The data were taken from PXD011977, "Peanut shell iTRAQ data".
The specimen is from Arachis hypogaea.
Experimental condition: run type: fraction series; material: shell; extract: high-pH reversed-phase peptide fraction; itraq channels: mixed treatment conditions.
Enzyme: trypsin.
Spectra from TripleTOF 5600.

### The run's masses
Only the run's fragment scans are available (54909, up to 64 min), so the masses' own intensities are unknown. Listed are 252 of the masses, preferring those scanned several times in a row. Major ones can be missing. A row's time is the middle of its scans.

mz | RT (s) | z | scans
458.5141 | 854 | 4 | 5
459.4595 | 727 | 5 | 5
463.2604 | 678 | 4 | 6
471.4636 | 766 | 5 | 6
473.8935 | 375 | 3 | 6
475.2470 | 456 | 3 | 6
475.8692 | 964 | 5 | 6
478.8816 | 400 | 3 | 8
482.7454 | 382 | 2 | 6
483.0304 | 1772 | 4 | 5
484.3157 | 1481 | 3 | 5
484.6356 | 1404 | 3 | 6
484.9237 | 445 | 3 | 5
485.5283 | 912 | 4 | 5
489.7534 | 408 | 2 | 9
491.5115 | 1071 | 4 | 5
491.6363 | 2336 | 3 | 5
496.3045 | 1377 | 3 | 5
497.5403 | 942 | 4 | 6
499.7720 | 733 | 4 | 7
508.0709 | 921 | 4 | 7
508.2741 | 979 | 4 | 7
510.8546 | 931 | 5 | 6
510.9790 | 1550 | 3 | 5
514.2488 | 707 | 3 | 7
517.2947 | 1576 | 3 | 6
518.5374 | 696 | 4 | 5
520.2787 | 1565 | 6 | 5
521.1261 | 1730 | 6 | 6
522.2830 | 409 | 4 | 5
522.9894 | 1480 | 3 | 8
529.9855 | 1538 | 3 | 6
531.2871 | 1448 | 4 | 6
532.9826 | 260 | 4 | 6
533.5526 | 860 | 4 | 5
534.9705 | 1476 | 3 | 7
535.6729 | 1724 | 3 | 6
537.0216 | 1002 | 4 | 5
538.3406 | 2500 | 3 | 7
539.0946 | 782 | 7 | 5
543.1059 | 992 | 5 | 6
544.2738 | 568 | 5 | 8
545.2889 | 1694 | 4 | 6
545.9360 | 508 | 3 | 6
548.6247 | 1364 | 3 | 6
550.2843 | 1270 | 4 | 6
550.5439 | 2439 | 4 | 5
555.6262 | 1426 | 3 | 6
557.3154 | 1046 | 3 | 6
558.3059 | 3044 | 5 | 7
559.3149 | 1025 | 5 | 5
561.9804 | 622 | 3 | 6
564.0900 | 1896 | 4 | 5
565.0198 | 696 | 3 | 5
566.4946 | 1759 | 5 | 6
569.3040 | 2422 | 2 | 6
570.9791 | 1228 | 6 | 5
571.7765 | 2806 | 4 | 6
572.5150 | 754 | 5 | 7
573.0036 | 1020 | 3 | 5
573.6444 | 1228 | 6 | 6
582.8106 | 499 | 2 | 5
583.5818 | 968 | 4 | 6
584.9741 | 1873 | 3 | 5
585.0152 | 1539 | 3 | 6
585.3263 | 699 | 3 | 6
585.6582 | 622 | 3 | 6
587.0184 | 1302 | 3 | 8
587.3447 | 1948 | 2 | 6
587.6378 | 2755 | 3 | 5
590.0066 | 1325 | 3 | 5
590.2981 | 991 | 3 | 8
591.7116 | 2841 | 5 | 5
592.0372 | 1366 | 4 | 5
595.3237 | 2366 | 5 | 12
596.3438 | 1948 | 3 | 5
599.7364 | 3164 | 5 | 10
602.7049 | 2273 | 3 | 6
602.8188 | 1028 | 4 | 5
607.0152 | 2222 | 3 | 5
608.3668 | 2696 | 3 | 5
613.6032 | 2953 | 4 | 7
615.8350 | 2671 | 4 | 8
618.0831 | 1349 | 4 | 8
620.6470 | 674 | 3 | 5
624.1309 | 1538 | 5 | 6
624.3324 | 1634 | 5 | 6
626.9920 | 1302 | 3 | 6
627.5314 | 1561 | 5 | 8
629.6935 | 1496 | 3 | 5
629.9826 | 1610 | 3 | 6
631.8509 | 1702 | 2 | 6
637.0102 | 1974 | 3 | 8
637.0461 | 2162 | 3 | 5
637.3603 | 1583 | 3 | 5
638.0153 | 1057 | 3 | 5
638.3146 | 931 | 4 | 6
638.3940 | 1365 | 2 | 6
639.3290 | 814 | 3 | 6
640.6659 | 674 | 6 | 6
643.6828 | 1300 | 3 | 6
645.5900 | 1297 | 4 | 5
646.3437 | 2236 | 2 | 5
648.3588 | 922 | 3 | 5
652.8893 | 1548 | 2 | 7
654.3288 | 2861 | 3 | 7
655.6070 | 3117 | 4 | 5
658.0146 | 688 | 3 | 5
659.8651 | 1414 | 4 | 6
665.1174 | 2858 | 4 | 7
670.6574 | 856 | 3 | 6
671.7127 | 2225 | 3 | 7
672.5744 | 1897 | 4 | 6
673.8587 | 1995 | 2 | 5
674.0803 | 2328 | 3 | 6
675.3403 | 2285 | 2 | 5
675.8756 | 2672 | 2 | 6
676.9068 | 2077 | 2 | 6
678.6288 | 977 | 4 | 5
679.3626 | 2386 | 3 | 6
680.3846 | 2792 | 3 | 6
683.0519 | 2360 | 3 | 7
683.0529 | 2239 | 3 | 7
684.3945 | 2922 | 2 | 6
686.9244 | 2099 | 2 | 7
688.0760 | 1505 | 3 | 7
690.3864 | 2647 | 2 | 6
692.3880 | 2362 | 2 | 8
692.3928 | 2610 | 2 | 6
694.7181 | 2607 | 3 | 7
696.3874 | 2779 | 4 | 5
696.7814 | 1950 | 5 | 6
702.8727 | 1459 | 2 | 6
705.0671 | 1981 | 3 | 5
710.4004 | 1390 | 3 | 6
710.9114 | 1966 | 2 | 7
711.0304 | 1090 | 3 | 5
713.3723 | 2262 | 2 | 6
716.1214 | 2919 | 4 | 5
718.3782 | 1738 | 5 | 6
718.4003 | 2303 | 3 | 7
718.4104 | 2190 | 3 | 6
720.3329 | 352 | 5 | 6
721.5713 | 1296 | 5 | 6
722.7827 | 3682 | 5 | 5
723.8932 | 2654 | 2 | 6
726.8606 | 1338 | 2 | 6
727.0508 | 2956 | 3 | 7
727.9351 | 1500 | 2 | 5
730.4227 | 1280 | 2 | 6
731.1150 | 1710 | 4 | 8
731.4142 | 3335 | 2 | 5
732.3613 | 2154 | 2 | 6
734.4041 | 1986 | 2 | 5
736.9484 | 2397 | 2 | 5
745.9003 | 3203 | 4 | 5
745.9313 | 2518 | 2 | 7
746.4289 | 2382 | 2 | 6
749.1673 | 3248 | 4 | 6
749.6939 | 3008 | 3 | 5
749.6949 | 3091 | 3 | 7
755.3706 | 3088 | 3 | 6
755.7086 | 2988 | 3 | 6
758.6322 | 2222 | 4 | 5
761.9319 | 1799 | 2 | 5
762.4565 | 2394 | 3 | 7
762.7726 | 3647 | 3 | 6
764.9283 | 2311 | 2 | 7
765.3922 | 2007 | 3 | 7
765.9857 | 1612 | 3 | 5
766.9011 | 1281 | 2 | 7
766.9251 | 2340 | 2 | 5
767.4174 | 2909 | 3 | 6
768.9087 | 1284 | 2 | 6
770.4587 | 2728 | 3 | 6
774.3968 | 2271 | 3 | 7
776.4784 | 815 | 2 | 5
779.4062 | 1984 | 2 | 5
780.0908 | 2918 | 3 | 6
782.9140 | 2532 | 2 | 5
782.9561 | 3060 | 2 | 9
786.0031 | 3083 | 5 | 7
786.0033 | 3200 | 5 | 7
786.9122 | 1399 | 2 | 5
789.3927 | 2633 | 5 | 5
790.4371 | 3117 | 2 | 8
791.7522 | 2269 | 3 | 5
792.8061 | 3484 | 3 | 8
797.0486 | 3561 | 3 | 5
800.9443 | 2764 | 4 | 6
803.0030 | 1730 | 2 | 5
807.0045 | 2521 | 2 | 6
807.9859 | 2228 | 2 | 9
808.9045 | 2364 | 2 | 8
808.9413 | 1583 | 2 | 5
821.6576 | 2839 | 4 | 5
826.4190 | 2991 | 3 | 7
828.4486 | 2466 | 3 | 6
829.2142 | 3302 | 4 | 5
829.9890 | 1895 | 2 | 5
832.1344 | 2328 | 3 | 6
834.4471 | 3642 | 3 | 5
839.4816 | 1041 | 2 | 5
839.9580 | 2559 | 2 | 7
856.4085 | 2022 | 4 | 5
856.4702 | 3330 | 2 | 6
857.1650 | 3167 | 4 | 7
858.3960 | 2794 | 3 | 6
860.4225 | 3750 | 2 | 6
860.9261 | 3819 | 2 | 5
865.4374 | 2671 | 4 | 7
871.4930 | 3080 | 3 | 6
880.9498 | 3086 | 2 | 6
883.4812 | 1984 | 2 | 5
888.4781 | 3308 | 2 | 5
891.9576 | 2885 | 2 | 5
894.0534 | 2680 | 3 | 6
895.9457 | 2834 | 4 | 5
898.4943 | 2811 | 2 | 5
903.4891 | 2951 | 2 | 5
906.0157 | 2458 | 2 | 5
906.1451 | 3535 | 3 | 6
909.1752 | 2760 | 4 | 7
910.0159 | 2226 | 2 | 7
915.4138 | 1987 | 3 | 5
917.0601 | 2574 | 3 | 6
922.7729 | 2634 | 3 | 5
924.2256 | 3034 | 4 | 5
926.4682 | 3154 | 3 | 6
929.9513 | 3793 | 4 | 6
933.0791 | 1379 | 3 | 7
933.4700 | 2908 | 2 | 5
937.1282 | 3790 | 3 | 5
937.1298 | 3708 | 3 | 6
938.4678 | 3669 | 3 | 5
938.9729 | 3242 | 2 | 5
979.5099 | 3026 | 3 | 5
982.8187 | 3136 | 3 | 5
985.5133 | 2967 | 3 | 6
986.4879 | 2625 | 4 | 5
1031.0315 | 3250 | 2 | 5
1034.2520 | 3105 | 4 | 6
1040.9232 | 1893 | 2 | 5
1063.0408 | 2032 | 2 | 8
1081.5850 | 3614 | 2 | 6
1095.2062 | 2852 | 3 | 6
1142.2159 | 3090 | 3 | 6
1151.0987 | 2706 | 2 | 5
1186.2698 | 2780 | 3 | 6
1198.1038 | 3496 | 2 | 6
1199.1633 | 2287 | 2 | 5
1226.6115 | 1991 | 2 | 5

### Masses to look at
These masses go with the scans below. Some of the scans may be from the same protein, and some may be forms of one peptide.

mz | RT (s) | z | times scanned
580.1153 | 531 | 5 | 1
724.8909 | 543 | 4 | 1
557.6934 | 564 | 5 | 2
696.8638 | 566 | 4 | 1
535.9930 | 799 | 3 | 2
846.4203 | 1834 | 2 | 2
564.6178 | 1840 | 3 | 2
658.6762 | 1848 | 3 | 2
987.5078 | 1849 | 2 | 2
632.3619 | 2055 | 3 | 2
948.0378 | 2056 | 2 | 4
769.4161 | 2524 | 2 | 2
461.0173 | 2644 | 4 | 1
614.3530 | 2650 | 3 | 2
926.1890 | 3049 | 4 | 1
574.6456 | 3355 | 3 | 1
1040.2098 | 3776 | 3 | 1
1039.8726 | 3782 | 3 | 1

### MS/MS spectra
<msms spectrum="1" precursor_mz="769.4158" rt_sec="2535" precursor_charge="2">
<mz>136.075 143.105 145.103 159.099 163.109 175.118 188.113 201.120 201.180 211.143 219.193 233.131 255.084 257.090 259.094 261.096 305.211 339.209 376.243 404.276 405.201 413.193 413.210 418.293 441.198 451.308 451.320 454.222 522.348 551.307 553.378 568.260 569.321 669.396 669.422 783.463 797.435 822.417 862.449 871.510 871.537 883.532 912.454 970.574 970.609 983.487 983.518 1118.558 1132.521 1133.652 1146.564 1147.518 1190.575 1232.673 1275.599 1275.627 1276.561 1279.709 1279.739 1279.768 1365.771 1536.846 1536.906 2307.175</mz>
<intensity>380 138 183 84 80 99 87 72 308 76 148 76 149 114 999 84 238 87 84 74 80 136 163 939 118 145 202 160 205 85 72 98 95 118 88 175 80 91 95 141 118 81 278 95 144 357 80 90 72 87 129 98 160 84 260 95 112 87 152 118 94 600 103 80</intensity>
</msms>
Putative peptide: none found

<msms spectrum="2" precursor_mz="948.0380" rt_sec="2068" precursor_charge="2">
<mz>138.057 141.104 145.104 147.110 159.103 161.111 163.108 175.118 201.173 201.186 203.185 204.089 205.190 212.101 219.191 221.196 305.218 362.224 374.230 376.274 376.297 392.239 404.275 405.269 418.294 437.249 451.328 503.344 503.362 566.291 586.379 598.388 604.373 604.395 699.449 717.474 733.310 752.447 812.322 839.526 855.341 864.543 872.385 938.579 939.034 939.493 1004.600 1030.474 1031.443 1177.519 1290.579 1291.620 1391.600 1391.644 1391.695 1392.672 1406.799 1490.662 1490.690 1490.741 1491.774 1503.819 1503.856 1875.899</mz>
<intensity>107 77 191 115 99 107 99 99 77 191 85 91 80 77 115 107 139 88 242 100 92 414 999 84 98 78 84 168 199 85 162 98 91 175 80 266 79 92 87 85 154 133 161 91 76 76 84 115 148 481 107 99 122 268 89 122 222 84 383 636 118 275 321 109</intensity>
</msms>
Putative peptide: (+304.21)-SPPIEEVIQAGVVPR
Est. probability: 0.90
Source protein: a variant or close relative of IBB domain-containing protein (Ahy_A09g044801, A0A445BKU3)
Interpreted peaks: 175.118 -> y1, 392.239 -> b1, 938.579 -> y9, 939.034 -> prec-H2O^2, 939.493 -> b6-H2O, 1406.799 -> y13, 1503.856 -> y14

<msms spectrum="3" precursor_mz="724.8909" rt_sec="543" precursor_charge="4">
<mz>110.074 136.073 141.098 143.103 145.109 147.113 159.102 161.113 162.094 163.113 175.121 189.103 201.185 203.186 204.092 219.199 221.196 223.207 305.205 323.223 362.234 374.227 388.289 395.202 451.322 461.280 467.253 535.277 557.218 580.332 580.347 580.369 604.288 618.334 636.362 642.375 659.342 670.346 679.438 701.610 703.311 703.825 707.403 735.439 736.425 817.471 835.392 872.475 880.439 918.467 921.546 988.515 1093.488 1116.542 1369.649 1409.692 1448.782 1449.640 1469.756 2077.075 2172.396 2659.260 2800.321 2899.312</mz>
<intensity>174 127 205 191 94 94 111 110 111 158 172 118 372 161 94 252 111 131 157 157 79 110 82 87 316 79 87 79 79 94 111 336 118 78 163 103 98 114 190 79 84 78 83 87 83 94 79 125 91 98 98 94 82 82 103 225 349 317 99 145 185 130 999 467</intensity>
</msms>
Putative peptide: (+304.21)-TTEVHDEK(+304.21)PSNEELVEK(+304.21)
Est. probability: 0.90
Source protein: peptidylprolyl isomerase (Ahy_B05g078813, A0A444Z830)
Interpreted peaks: 110.074 -> imm. H, 451.322 -> y1, 461.280 -> y5^2, 580.369 -> y2, 618.334 -> b3-H2O, 636.362 -> b3, 659.342 -> b12^3, 679.438 -> y3, 872.475 -> b5, 921.546 -> y5, 988.515 -> b12^2, 1116.542 -> b7, 1448.782 -> prec^2

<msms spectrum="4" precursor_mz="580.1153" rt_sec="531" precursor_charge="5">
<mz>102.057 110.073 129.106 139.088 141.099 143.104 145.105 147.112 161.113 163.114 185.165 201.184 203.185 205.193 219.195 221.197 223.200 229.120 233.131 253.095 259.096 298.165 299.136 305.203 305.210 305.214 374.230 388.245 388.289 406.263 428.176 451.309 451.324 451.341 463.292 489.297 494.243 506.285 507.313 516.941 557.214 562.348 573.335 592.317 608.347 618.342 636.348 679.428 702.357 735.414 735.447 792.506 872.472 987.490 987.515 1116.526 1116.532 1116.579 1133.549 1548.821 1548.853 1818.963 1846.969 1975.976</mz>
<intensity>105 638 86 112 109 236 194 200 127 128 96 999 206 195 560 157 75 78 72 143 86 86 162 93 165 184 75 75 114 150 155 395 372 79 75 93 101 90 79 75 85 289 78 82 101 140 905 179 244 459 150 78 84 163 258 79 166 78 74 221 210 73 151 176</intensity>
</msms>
The same neutral mass as scan 3, at another charge and at about the same time. The peaks in common include scan 3's b3, b5, b7, y1 and y3.
Putative peptide: (+304.21)-TTEVHDEK(+304.21)PSNEELVEK(+304.21)
Est. probability: 0.99
Source protein: peptidylprolyl isomerase (Ahy_B05g078813, A0A444Z830)
Interpreted peaks: 110.073 -> imm. H, 299.136 -> internal PSN, 305.214 -> whole tag, 388.245 -> y4-NH3^2, 406.263 -> b1, 428.176 -> internal PSNE, 451.324 -> y1, 489.297 -> b2-H2O, 507.313 -> b2, 557.214 -> internal PSNEE, 562.348 -> y2-H2O, 608.347 -> a3, 618.342 -> b3-H2O, 636.348 -> b3, 679.428 -> y3, 702.357 -> b13^3, 735.414 -> b4, 792.506 -> y4, 872.472 -> b5, 987.515 -> b6, 1116.532 -> b7, 1548.853 -> b8, 1846.969 -> b11

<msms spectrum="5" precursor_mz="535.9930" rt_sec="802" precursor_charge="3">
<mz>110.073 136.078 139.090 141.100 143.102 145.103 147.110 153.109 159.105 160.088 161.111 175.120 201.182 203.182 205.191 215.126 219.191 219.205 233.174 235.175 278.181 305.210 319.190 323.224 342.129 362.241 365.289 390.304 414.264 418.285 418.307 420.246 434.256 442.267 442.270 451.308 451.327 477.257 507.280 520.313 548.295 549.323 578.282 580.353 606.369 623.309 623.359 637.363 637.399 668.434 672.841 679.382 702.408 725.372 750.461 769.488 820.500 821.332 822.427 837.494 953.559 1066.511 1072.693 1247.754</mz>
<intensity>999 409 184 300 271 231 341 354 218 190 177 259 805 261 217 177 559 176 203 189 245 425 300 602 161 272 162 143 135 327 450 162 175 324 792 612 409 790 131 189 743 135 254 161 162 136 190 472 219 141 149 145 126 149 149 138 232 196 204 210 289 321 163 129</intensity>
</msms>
Putative peptide: (+304.21)-HILTSIGEK(+304.21)
Est. probability: 0.99
Source protein: EF-hand domain-containing protein (Ahy_A05g025851, A0A444Z8W2)
Interpreted peaks: 110.073 -> imm. H, 278.181 -> b2^2, 305.210 -> whole tag, 319.190 -> y3^2, 442.270 -> b1, 451.327 -> y1, 580.353 -> y2, 668.434 -> b3, 750.461 -> y4, 769.488 -> b4, 837.494 -> y5

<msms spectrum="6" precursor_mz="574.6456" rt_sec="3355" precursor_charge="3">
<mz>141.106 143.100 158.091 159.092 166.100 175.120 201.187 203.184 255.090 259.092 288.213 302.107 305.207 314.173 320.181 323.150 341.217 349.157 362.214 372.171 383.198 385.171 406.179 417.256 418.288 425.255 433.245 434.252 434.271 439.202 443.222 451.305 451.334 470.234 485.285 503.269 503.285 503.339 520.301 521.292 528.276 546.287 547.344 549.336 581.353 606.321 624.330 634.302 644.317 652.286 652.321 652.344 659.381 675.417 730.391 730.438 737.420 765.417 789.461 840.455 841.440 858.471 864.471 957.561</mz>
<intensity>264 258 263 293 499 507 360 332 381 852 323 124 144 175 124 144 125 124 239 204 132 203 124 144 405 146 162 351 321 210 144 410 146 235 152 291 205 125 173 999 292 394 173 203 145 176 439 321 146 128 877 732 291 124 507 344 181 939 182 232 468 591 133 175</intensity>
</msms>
Putative peptide: (+304.21)-ESMLVQALEELR
Est. probability: 0.99
Source protein: TATA element modulatory factor 1 TATA binding domain-containing protein (Ahy_A07g037330, A0A445CIF7)
Interpreted peaks: 158.091 -> y1-NH3, 175.120 -> y1, 314.173 -> internal ALE, 341.217 -> internal LVQ, 434.252 -> b1, 503.269 -> b2-H2O, 521.292 -> b2, 528.276 -> y4-H2O, 546.287 -> y4, 624.330 -> a3, 652.321 -> b3, 659.381 -> y5, 737.420 -> a4, 765.417 -> b4, 840.455 -> y7-H2O, 841.440 -> y7-NH3, 858.471 -> y7, 864.471 -> b5

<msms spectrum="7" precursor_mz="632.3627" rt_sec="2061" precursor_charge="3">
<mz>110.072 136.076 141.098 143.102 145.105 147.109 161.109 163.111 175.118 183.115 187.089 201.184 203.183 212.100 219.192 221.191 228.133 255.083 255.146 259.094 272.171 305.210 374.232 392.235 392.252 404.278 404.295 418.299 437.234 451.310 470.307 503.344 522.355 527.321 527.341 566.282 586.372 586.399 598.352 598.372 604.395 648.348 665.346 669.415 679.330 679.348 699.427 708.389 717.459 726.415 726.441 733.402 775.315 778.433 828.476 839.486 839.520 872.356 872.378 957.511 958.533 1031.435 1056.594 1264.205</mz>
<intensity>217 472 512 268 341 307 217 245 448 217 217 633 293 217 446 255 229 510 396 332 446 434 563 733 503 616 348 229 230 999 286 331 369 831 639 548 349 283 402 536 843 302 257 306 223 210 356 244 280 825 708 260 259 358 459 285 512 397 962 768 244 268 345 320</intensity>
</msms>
Putative peptide: (+304.21)-SPPIEEVIQAGVVPR
Est. probability: 0.99
Source protein: a variant or close relative of IBB domain-containing protein (Ahy_A09g044801, A0A445BKU3)
Interpreted peaks: 175.118 -> y1, 228.133 -> internal AGV, 255.146 -> y2-NH3, 272.171 -> y2, 305.210 -> whole tag, 392.252 -> b1, 470.307 -> y4, 527.321 -> y5, 566.282 -> internal PPIEE, 598.372 -> y6, 665.346 -> internal PPIEEV, 699.427 -> b4, 726.415 -> y7, 828.476 -> b5, 839.520 -> y8, 957.511 -> b6, 1056.594 -> b7

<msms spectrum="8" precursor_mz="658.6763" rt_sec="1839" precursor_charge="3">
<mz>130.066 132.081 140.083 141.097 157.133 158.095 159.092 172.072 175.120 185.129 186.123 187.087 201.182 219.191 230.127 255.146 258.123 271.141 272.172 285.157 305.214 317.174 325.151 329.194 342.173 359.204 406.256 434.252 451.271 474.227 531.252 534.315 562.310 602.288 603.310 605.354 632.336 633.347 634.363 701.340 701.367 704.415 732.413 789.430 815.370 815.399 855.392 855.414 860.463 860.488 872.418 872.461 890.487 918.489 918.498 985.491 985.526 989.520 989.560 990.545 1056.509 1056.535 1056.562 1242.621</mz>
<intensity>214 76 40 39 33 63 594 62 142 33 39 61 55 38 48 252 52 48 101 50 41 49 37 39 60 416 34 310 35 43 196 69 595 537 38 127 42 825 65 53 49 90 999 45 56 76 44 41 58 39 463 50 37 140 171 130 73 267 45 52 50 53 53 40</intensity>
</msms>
Putative peptide: (+304.21)-EQAVWALGNVAGDSPR
Est. probability: 0.99
Source protein: IBB domain-containing protein (Ahy_A09g044801, A0A445BKU3)
Interpreted peaks: 157.133 -> internal AL-CO, 158.095 -> y1-NH3, 159.092 -> imm. W, 172.072 -> internal GN, 175.120 -> y1, 185.129 -> internal AL, 230.127 -> internal WA-CO, 255.146 -> y2-NH3, 258.123 -> internal WA, 271.141 -> internal GNV, 272.172 -> y2, 305.214 -> whole tag, 342.173 -> y3-NH3, 359.204 -> y3, 406.256 -> a1, 434.252 -> b1, 474.227 -> y4, 531.252 -> y5, 534.315 -> a2, 562.310 -> b2, 602.288 -> y6, 605.354 -> a3, 633.347 -> b3, 701.367 -> y7, 732.413 -> b4, 815.399 -> y8, 855.392 -> y9-NH3, 872.418 -> y9, 918.498 -> b5, 985.491 -> y10, 989.520 -> b6, 1056.535 -> y11, 1242.621 -> y12

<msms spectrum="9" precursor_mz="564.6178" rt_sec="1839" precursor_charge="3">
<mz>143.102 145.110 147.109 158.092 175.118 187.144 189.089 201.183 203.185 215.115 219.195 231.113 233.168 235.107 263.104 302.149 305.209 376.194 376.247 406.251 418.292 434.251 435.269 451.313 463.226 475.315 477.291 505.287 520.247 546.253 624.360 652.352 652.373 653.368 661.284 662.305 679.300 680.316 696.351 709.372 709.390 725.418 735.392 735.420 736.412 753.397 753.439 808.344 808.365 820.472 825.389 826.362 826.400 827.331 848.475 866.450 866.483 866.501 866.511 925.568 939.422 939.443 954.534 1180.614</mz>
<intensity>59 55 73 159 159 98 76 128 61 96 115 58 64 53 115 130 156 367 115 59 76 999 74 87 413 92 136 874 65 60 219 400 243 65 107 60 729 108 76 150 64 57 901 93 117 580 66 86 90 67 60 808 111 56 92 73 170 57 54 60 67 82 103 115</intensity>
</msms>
Putative peptide: (+304.21)-EAFTLFDTSGSGR
Est. probability: 0.99
Source protein: EF-hand domain-containing protein (Ahy_A05g025851, A0A444Z8W2)
Interpreted peaks: 158.092 -> y1-NH3, 175.118 -> y1, 215.115 -> y2-NH3, 302.149 -> y3-NH3, 305.209 -> whole tag, 376.194 -> y4, 406.251 -> a1, 434.251 -> b1, 463.226 -> y5, 477.291 -> a2, 505.287 -> b2, 546.253 -> y6-H2O, 624.360 -> a3, 652.352 -> b3, 661.284 -> y7-H2O, 679.300 -> y7, 735.392 -> b4-H2O, 753.397 -> b4, 808.365 -> y8-H2O, 826.362 -> y8, 848.475 -> b5-H2O, 866.501 -> b5, 939.443 -> y9

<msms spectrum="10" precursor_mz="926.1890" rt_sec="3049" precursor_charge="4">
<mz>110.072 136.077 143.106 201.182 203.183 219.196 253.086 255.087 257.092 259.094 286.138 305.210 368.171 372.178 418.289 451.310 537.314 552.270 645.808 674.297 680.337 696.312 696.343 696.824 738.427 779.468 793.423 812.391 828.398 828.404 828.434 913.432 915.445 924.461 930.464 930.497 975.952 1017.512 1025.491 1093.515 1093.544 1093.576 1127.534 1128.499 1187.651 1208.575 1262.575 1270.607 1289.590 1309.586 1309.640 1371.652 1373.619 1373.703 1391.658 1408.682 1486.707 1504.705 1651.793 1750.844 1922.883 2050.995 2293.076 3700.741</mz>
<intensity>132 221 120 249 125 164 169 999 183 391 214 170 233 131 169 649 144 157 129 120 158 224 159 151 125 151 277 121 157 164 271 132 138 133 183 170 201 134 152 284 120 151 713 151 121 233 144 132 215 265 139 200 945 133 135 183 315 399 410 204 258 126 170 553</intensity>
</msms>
Putative peptide: (+304.21)-RHDDSPDYTIFVGDLAADVTDYHLQETFR as its M+1 isotope
Est. probability: 0.99
Source protein: RRM domain-containing protein (Ahy_A01g000809, A0A445ELG4)
Interpreted peaks: 110.072 -> imm. H, 136.077 -> imm. Y, 286.138 -> internal GDL, 305.210 -> whole tag, 552.270 -> y4, 645.808 -> b8^2, 680.337 -> y5, 696.312 -> b9^2, 696.343 -> y11-NH3^2, 793.423 -> y6, 828.434 -> b4, 913.432 -> y7-NH3, 915.445 -> b5, 930.464 -> y7, 975.952 -> y17^2, 1025.491 -> y18^2, 1093.515 -> b26^3, 1093.544 -> y8, 1127.534 -> b7, 1208.575 -> y9, 1309.640 -> y10, 1373.619 -> b9-H2O, 1391.658 -> b9, 1408.682 -> y11, 1486.707 -> b10-H2O, 1504.705 -> b10, 1651.793 -> b11, 1750.844 -> b12, 1922.883 -> b14, 2293.076 -> b18, 3700.741 -> prec

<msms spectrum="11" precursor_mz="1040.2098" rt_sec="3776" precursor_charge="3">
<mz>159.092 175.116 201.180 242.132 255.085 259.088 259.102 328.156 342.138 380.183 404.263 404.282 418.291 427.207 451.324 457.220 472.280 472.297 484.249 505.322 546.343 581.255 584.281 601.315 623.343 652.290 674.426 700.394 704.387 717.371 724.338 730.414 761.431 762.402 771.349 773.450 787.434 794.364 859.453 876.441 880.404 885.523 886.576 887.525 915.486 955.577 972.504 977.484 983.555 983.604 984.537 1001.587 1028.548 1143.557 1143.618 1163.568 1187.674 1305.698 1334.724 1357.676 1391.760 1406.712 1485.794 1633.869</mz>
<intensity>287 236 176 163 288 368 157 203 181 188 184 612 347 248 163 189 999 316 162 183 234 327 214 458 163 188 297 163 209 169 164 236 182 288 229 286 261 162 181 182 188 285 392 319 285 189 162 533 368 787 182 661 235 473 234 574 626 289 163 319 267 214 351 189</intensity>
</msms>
Putative peptide: (+304.21)-IQQVIDWFGQLQDVDLQSVEPSIR as its M+1 isotope
Est. probability: 0.90
Source protein: Glutamyl-tRNA(Gln) amidotransferase subunit C, chloroplastic/mitochondrial (GATC, A0A445BCZ8)
Interpreted peaks: 159.092 -> imm. W, 175.116 -> y1, 418.291 -> b1, 472.280 -> y4, 674.426 -> b3, 700.394 -> y6, 787.434 -> y7, 886.576 -> b5, 915.486 -> y8, 1001.587 -> b6, 1143.618 -> y10, 1187.674 -> b7, 1334.724 -> b8, 1357.676 -> y12, 1391.760 -> b9

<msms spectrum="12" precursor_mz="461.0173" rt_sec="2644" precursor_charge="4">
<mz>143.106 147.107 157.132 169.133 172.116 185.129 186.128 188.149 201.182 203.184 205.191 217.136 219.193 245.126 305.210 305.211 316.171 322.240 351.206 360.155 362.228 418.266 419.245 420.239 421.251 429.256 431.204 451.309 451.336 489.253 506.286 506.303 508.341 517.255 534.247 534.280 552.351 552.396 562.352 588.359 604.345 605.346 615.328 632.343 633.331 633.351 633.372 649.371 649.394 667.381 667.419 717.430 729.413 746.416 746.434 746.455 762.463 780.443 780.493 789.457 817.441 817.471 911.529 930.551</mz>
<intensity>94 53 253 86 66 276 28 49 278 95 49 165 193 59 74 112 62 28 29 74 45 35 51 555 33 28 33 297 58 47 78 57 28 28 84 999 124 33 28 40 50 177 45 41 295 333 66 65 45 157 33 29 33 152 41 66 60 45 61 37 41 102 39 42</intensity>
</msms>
Putative peptide: (+304.21)-DNVIAIMLDTK(+304.21)
Est. probability: 0.99
Source protein: Pyruvate kinase (DS421_19g676130, A0A6B9VHT6)
Interpreted peaks: 157.132 -> internal IA-CO, 185.129 -> internal IA, 305.211 -> whole tag, 316.171 -> internal AIM, 360.155 -> internal MLD, 420.239 -> b1, 429.256 -> internal IAIM, 451.309 -> y1, 506.286 -> a2, 517.255 -> b2-NH3, 534.280 -> b2, 605.346 -> a3, 615.328 -> b3-H2O, 633.351 -> b3, 649.371 -> y3-H2O, 667.381 -> y3, 729.413 -> b4-NH3, 746.434 -> b4, 762.463 -> y4-H2O, 817.471 -> b5, 911.529 -> y5, 930.551 -> b6

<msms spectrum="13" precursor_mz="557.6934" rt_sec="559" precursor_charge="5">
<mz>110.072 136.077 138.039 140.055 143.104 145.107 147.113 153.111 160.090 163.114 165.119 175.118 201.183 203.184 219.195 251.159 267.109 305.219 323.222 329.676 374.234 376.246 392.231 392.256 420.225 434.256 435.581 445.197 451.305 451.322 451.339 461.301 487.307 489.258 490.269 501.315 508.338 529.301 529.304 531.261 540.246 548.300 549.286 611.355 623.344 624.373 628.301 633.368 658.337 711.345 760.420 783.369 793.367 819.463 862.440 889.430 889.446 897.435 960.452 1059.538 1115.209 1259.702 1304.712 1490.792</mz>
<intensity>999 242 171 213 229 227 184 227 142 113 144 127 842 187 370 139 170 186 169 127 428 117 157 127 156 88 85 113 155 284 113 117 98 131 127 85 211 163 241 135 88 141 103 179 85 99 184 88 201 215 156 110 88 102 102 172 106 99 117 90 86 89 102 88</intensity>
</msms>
Putative peptide: (+304.21)-SHEVK(+304.21)DEGYEIEHDGK(+304.21)
Est. probability: 0.90
Source protein: Serine/threonine-protein phosphatase 5 (Ahy_B01g051504, A0A445AM10)
Interpreted peaks: 110.072 -> imm. H, 136.077 -> imm. Y, 329.676 -> b3^2, 435.581 -> b6^3, 451.322 -> y1, 501.315 -> a2, 508.338 -> y2, 529.304 -> b2, 658.337 -> b3, 760.420 -> y4, 889.446 -> y5, 1304.712 -> b6, 1490.792 -> b8

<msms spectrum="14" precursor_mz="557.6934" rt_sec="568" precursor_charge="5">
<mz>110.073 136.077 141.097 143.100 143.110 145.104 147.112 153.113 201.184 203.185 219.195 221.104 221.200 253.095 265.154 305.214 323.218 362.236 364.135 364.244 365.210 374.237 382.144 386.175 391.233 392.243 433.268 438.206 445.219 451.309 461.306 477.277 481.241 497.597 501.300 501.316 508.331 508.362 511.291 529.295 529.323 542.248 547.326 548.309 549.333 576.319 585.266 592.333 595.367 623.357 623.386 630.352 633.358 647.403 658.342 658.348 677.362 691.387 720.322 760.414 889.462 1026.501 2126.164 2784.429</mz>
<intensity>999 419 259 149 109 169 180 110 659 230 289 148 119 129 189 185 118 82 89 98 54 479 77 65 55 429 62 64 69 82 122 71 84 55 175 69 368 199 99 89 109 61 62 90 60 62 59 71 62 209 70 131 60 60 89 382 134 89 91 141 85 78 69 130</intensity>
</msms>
The same precursor as scan 13 and at about the same time. Shared peaks include scan 13's b2, b3, y2, y4 and y5.
Putative peptide: (+304.21)-SHEVK(+304.21)DEGYEIEHDGK(+304.21)
Est. probability: 0.99
Source protein: Serine/threonine-protein phosphatase 5 (Ahy_B01g051504, A0A445AM10)
Interpreted peaks: 110.073 -> imm. H, 136.077 -> imm. Y, 265.154 -> b2^2, 364.244 -> a1, 392.243 -> b1, 451.309 -> y1, 497.597 -> b8^3, 501.316 -> a2, 508.331 -> y2, 511.291 -> b2-H2O, 529.295 -> b2, 595.367 -> b5^2, 623.357 -> y3, 630.352 -> a3, 647.403 -> internal VK(+304.21)D, 658.348 -> b3, 760.414 -> y4, 889.462 -> y5, 2784.429 -> prec

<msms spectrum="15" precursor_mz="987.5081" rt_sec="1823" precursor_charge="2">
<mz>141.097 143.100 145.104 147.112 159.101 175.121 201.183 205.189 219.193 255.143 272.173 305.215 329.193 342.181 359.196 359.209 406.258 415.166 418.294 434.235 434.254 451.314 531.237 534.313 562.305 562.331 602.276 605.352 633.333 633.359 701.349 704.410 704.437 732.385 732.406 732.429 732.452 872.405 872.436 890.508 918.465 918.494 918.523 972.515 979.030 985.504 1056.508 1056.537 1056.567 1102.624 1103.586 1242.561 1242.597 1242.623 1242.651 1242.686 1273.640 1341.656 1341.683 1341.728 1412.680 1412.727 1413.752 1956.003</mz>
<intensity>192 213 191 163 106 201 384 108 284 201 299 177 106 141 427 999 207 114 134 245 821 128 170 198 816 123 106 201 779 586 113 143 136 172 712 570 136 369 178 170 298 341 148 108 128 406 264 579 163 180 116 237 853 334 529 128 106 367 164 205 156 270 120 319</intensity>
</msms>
Same neutral mass as scan 8, in a different charge state and at about the same time. The peaks in common include that scan's b5, y1, y2, y3, y9, y10, y11 and y12.
Putative peptide: (+304.21)-EQAVWALGNVAGDSPR
Est. probability: 0.99
Source protein: IBB domain-containing protein (Ahy_A09g044801, A0A445BKU3)
Interpreted peaks: 175.121 -> y1, 255.143 -> y2-NH3, 272.173 -> y2, 305.215 -> whole tag, 342.181 -> y3-NH3, 359.209 -> y3, 406.258 -> a1, 434.254 -> b1, 534.313 -> a2, 562.305 -> b2, 605.352 -> a3, 633.359 -> b3, 701.349 -> y7, 732.429 -> b4, 872.436 -> y9, 890.508 -> a5, 918.494 -> b5, 972.515 -> b6-NH3, 985.504 -> y10, 1056.537 -> y11, 1102.624 -> b7, 1242.623 -> y12, 1341.683 -> y13, 1412.727 -> y14

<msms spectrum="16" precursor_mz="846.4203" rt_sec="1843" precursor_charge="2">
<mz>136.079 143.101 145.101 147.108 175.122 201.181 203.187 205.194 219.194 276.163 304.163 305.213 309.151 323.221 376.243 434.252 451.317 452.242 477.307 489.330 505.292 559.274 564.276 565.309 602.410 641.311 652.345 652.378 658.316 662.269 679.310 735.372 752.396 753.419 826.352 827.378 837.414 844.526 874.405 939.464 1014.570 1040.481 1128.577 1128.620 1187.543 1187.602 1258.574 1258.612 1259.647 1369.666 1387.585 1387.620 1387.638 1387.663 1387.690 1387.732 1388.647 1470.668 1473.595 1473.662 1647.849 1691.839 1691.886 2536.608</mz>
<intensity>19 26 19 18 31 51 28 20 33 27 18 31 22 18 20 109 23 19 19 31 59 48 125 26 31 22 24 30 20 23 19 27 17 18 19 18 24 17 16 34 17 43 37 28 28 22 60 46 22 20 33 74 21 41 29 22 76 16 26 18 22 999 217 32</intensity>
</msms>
Same neutral mass as scan 9, in a different charge state and at about the same time. Recurring here: scan 9's b1, b2, y1, y7 and y9.
Putative peptide: (+304.21)-EAFTLFDTSGSGR
Est. probability: 0.99
Source protein: EF-hand domain-containing protein (Ahy_A05g025851, A0A444Z8W2)
Interpreted peaks: 175.122 -> y1, 305.213 -> whole tag, 434.252 -> b1, 477.307 -> a2, 505.292 -> b2, 564.276 -> y6, 662.269 -> y7-NH3, 679.310 -> y7, 753.419 -> b4, 837.414 -> prec-H2O^2, 939.464 -> y9, 1040.481 -> y10, 1128.577 -> b7, 1258.612 -> y12

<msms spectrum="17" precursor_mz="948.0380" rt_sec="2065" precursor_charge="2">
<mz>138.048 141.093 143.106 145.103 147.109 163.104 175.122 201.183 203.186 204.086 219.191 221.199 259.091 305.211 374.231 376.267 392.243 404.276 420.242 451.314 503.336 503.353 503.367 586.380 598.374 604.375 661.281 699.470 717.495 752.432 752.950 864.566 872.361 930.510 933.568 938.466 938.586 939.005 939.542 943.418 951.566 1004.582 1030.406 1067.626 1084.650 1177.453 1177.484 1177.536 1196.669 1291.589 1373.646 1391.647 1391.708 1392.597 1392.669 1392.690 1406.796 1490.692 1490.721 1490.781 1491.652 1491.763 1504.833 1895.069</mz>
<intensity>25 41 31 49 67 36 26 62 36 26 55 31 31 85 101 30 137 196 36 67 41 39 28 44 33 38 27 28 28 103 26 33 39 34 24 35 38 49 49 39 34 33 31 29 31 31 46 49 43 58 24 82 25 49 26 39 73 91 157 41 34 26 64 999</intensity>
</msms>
The same precursor as scan 2 and at about the same time. The peaks in common include that scan's b1, y1, y9 and y13.
Putative peptide: (+304.21)-SPPIEEVIQAGVVPR
Est. probability: 0.90
Source protein: a variant or close relative of IBB domain-containing protein (Ahy_A09g044801, A0A445BKU3)
Interpreted peaks: 175.122 -> y1, 392.243 -> b1, 598.374 -> y6, 752.432 -> y14^2, 938.586 -> y9, 939.542 -> prec-NH3^2, 1067.626 -> y10, 1196.669 -> y11, 1406.796 -> y13

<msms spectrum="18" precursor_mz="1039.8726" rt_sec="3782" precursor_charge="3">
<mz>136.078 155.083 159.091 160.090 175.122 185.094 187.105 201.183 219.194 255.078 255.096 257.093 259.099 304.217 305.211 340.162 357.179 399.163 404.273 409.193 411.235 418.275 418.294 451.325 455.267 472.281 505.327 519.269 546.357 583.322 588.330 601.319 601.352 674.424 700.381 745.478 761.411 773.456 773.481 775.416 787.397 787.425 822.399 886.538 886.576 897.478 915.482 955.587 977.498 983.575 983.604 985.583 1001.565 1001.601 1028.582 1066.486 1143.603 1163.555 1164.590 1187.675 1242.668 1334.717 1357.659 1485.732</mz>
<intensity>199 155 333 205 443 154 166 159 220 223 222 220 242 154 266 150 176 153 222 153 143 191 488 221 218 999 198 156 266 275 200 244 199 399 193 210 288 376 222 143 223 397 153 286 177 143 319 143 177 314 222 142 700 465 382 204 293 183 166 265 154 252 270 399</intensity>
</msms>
Putative peptide: (+304.21)-IQQVIDWFGQLQDVDLQSVEPSIR
Est. probability: 0.99
Source protein: Glutamyl-tRNA(Gln) amidotransferase subunit C, chloroplastic/mitochondrial (GATC, A0A445BCZ8)
Interpreted peaks: 159.091 -> imm. W, 175.122 -> y1, 185.094 -> internal PS, 305.211 -> whole tag, 357.179 -> internal LQD, 418.294 -> b1, 455.267 -> y4-NH3, 472.281 -> y4, 546.357 -> b2, 583.322 -> y5-H2O, 601.319 -> y5, 674.424 -> b3, 773.481 -> b4, 787.425 -> y7, 886.576 -> b5, 897.478 -> y8-H2O, 915.482 -> y8, 983.575 -> b6-H2O, 1001.601 -> b6, 1028.582 -> y9, 1143.603 -> y10, 1164.590 -> y20-NH3^2, 1187.675 -> b7, 1242.668 -> y11, 1334.717 -> b8, 1485.732 -> y13

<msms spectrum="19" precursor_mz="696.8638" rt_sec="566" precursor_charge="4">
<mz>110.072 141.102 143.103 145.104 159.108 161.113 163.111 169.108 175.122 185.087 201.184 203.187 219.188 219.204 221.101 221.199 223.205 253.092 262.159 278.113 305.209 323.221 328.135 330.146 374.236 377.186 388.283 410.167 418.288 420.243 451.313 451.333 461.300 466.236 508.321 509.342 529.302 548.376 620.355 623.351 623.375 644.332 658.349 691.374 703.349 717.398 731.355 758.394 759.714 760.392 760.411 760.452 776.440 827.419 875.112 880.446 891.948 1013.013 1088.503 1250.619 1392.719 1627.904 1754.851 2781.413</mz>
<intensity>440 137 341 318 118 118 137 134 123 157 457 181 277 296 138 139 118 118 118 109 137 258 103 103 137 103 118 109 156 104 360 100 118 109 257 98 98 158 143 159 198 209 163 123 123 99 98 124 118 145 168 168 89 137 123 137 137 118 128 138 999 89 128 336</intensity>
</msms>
Same neutral mass as scan 13, at another charge and at about the same time. Shared peaks include that scan's b2, b3, y1 and y4.
Putative peptide: (+304.21)-SHEVK(+304.21)DEGYEIEHDGK(+304.21)
Est. probability: 0.99
Source protein: Serine/threonine-protein phosphatase 5 (Ahy_B01g051504, A0A445AM10)
Interpreted peaks: 110.072 -> imm. H, 305.209 -> whole tag, 451.313 -> y1, 529.302 -> b2, 623.375 -> y3, 658.349 -> b3, 717.398 -> b7^2, 759.714 -> b14^3, 760.411 -> y4, 891.948 -> b10^2, 1013.013 -> b12^2, 1392.719 -> prec^2

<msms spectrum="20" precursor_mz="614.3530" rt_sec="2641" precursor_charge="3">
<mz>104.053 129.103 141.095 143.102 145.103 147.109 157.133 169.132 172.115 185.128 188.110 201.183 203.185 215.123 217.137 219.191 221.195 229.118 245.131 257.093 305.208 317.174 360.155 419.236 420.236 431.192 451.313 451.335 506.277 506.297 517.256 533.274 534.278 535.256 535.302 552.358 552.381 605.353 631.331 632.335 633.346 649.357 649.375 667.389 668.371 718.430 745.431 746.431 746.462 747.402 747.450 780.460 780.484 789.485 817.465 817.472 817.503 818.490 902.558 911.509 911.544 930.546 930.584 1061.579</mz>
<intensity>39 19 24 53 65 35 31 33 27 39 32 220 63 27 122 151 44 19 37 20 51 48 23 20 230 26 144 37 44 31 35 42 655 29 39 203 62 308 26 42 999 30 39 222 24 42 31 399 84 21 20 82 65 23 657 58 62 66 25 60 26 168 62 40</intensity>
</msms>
Same neutral mass as scan 12, in a different charge state and at about the same time. Recurring here: that scan's b2, b3, b4, b5, b6, y1, y3 and y5.
Putative peptide: (+304.21)-DNVIAIMLDTK(+304.21)
Est. probability: 0.99
Source protein: Pyruvate kinase (DS421_19g676130, A0A6B9VHT6)
Interpreted peaks: 104.053 -> imm. M, 157.133 -> internal IA-CO, 185.128 -> internal IA, 217.137 -> internal IM-CO, 229.118 -> internal LD, 245.131 -> internal IM, 305.208 -> whole tag, 360.155 -> internal MLD, 420.236 -> b1, 451.313 -> y1, 506.277 -> a2, 517.256 -> b2-NH3, 534.278 -> b2, 552.358 -> y2, 605.353 -> a3, 633.346 -> b3, 649.375 -> y3-H2O, 667.389 -> y3, 718.430 -> a4, 746.431 -> b4, 780.484 -> y4, 817.472 -> b5, 902.558 -> a6, 911.509 -> y5, 930.546 -> b6, 1061.579 -> b7

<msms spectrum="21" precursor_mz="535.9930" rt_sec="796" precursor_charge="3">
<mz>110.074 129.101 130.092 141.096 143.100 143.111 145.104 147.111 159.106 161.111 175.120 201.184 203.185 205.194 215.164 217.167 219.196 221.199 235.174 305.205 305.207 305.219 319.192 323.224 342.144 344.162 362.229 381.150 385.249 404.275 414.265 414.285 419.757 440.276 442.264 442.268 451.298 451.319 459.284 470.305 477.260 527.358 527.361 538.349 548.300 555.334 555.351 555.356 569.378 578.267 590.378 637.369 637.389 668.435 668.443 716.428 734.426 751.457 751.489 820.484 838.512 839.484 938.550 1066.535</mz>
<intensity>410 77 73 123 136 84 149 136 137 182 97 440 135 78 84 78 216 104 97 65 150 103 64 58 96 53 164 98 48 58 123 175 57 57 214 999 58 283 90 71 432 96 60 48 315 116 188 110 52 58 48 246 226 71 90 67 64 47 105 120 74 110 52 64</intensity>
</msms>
The same precursor as scan 5 and at about the same time. Recurring here: scan 5's b1, b3, y1 and y3^2.
Putative peptide: (+304.21)-HILTSIGEK(+304.21)
Est. probability: 0.98
Source protein: EF-hand domain-containing protein (Ahy_A05g025851, A0A444Z8W2)
Interpreted peaks: 110.074 -> imm. H, 319.192 -> y3^2, 385.249 -> b4^2, 419.757 -> b5-H2O^2, 442.268 -> b1, 451.319 -> y1, 527.361 -> a2, 555.356 -> b2, 637.389 -> y3, 668.443 -> b3, 751.489 -> b4-H2O, 820.484 -> y5-NH3, 838.512 -> b5-H2O, 938.550 -> y6

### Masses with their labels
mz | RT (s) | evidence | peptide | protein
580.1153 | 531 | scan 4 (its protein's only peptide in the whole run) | (+304.21)-TTEVHDEK(+304.21)PSNEELVEK(+304.21) | peptidylprolyl isomerase (A0A444Z830) (rests on one peptide)
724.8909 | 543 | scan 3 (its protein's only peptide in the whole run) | (+304.21)-TTEVHDEK(+304.21)PSNEELVEK(+304.21) | peptidylprolyl isomerase (A0A444Z830) (rests on one peptide)
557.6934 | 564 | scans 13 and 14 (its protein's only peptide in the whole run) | (+304.21)-SHEVK(+304.21)DEGYEIEHDGK(+304.21) | Serine/threonine-protein phosphatase 5 (A0A445AM10) (rests on one peptide)
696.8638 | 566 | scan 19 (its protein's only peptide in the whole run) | (+304.21)-SHEVK(+304.21)DEGYEIEHDGK(+304.21) | Serine/threonine-protein phosphatase 5 (A0A445AM10) (rests on one peptide)
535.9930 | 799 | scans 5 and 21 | (+304.21)-HILTSIGEK(+304.21) | EF-hand domain-containing protein (A0A444Z8W2)
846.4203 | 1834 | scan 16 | (+304.21)-EAFTLFDTSGSGR | EF-hand domain-containing protein (A0A444Z8W2)
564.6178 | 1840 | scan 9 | (+304.21)-EAFTLFDTSGSGR | EF-hand domain-containing protein (A0A444Z8W2)
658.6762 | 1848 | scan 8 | (+304.21)-EQAVWALGNVAGDSPR | IBB domain-containing protein (A0A445BKU3)
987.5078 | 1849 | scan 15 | (+304.21)-EQAVWALGNVAGDSPR | IBB domain-containing protein (A0A445BKU3)
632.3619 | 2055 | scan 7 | (+304.21)-SPPIEEVIQAGVVPR | a variant or close relative of IBB domain-containing protein (A0A445BKU3)
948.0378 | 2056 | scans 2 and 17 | (+304.21)-SPPIEEVIQAGVVPR | a variant or close relative of IBB domain-containing protein (A0A445BKU3)
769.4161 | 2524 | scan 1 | unknown | -
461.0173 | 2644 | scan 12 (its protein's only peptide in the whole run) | (+304.21)-DNVIAIMLDTK(+304.21) | Pyruvate kinase (A0A6B9VHT6) (rests on one peptide)
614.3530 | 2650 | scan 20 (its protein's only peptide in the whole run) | (+304.21)-DNVIAIMLDTK(+304.21) | Pyruvate kinase (A0A6B9VHT6) (rests on one peptide)
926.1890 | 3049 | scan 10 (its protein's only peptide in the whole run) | (+304.21)-RHDDSPDYTIFVGDLAADVTDYHLQETFR as its M+1 isotope | RRM domain-containing protein (A0A445ELG4) (rests on one peptide)
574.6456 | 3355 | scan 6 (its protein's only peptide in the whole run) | (+304.21)-ESMLVQALEELR | TATA element modulatory factor 1 TATA binding domain-containing protein (A0A445CIF7) (rests on one peptide)
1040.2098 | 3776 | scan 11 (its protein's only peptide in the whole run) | (+304.21)-IQQVIDWFGQLQDVDLQSVEPSIR as its M+1 isotope | GATC (rests on one peptide)
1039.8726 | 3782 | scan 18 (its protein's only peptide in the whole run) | (+304.21)-IQQVIDWFGQLQDVDLQSVEPSIR | GATC (rests on one peptide)

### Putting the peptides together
- Scans 2, 7, 8, 15 and 17: 2 peptides of IBB domain-containing protein (Ahy_A09g044801, A0A445BKU3) or of its close relatives.
- Scans 5, 9, 16 and 21: 2 peptides of EF-hand domain-containing protein (Ahy_A05g025851, A0A444Z8W2). These scans cover residues 15-27 and 106-114 of its 147 residues.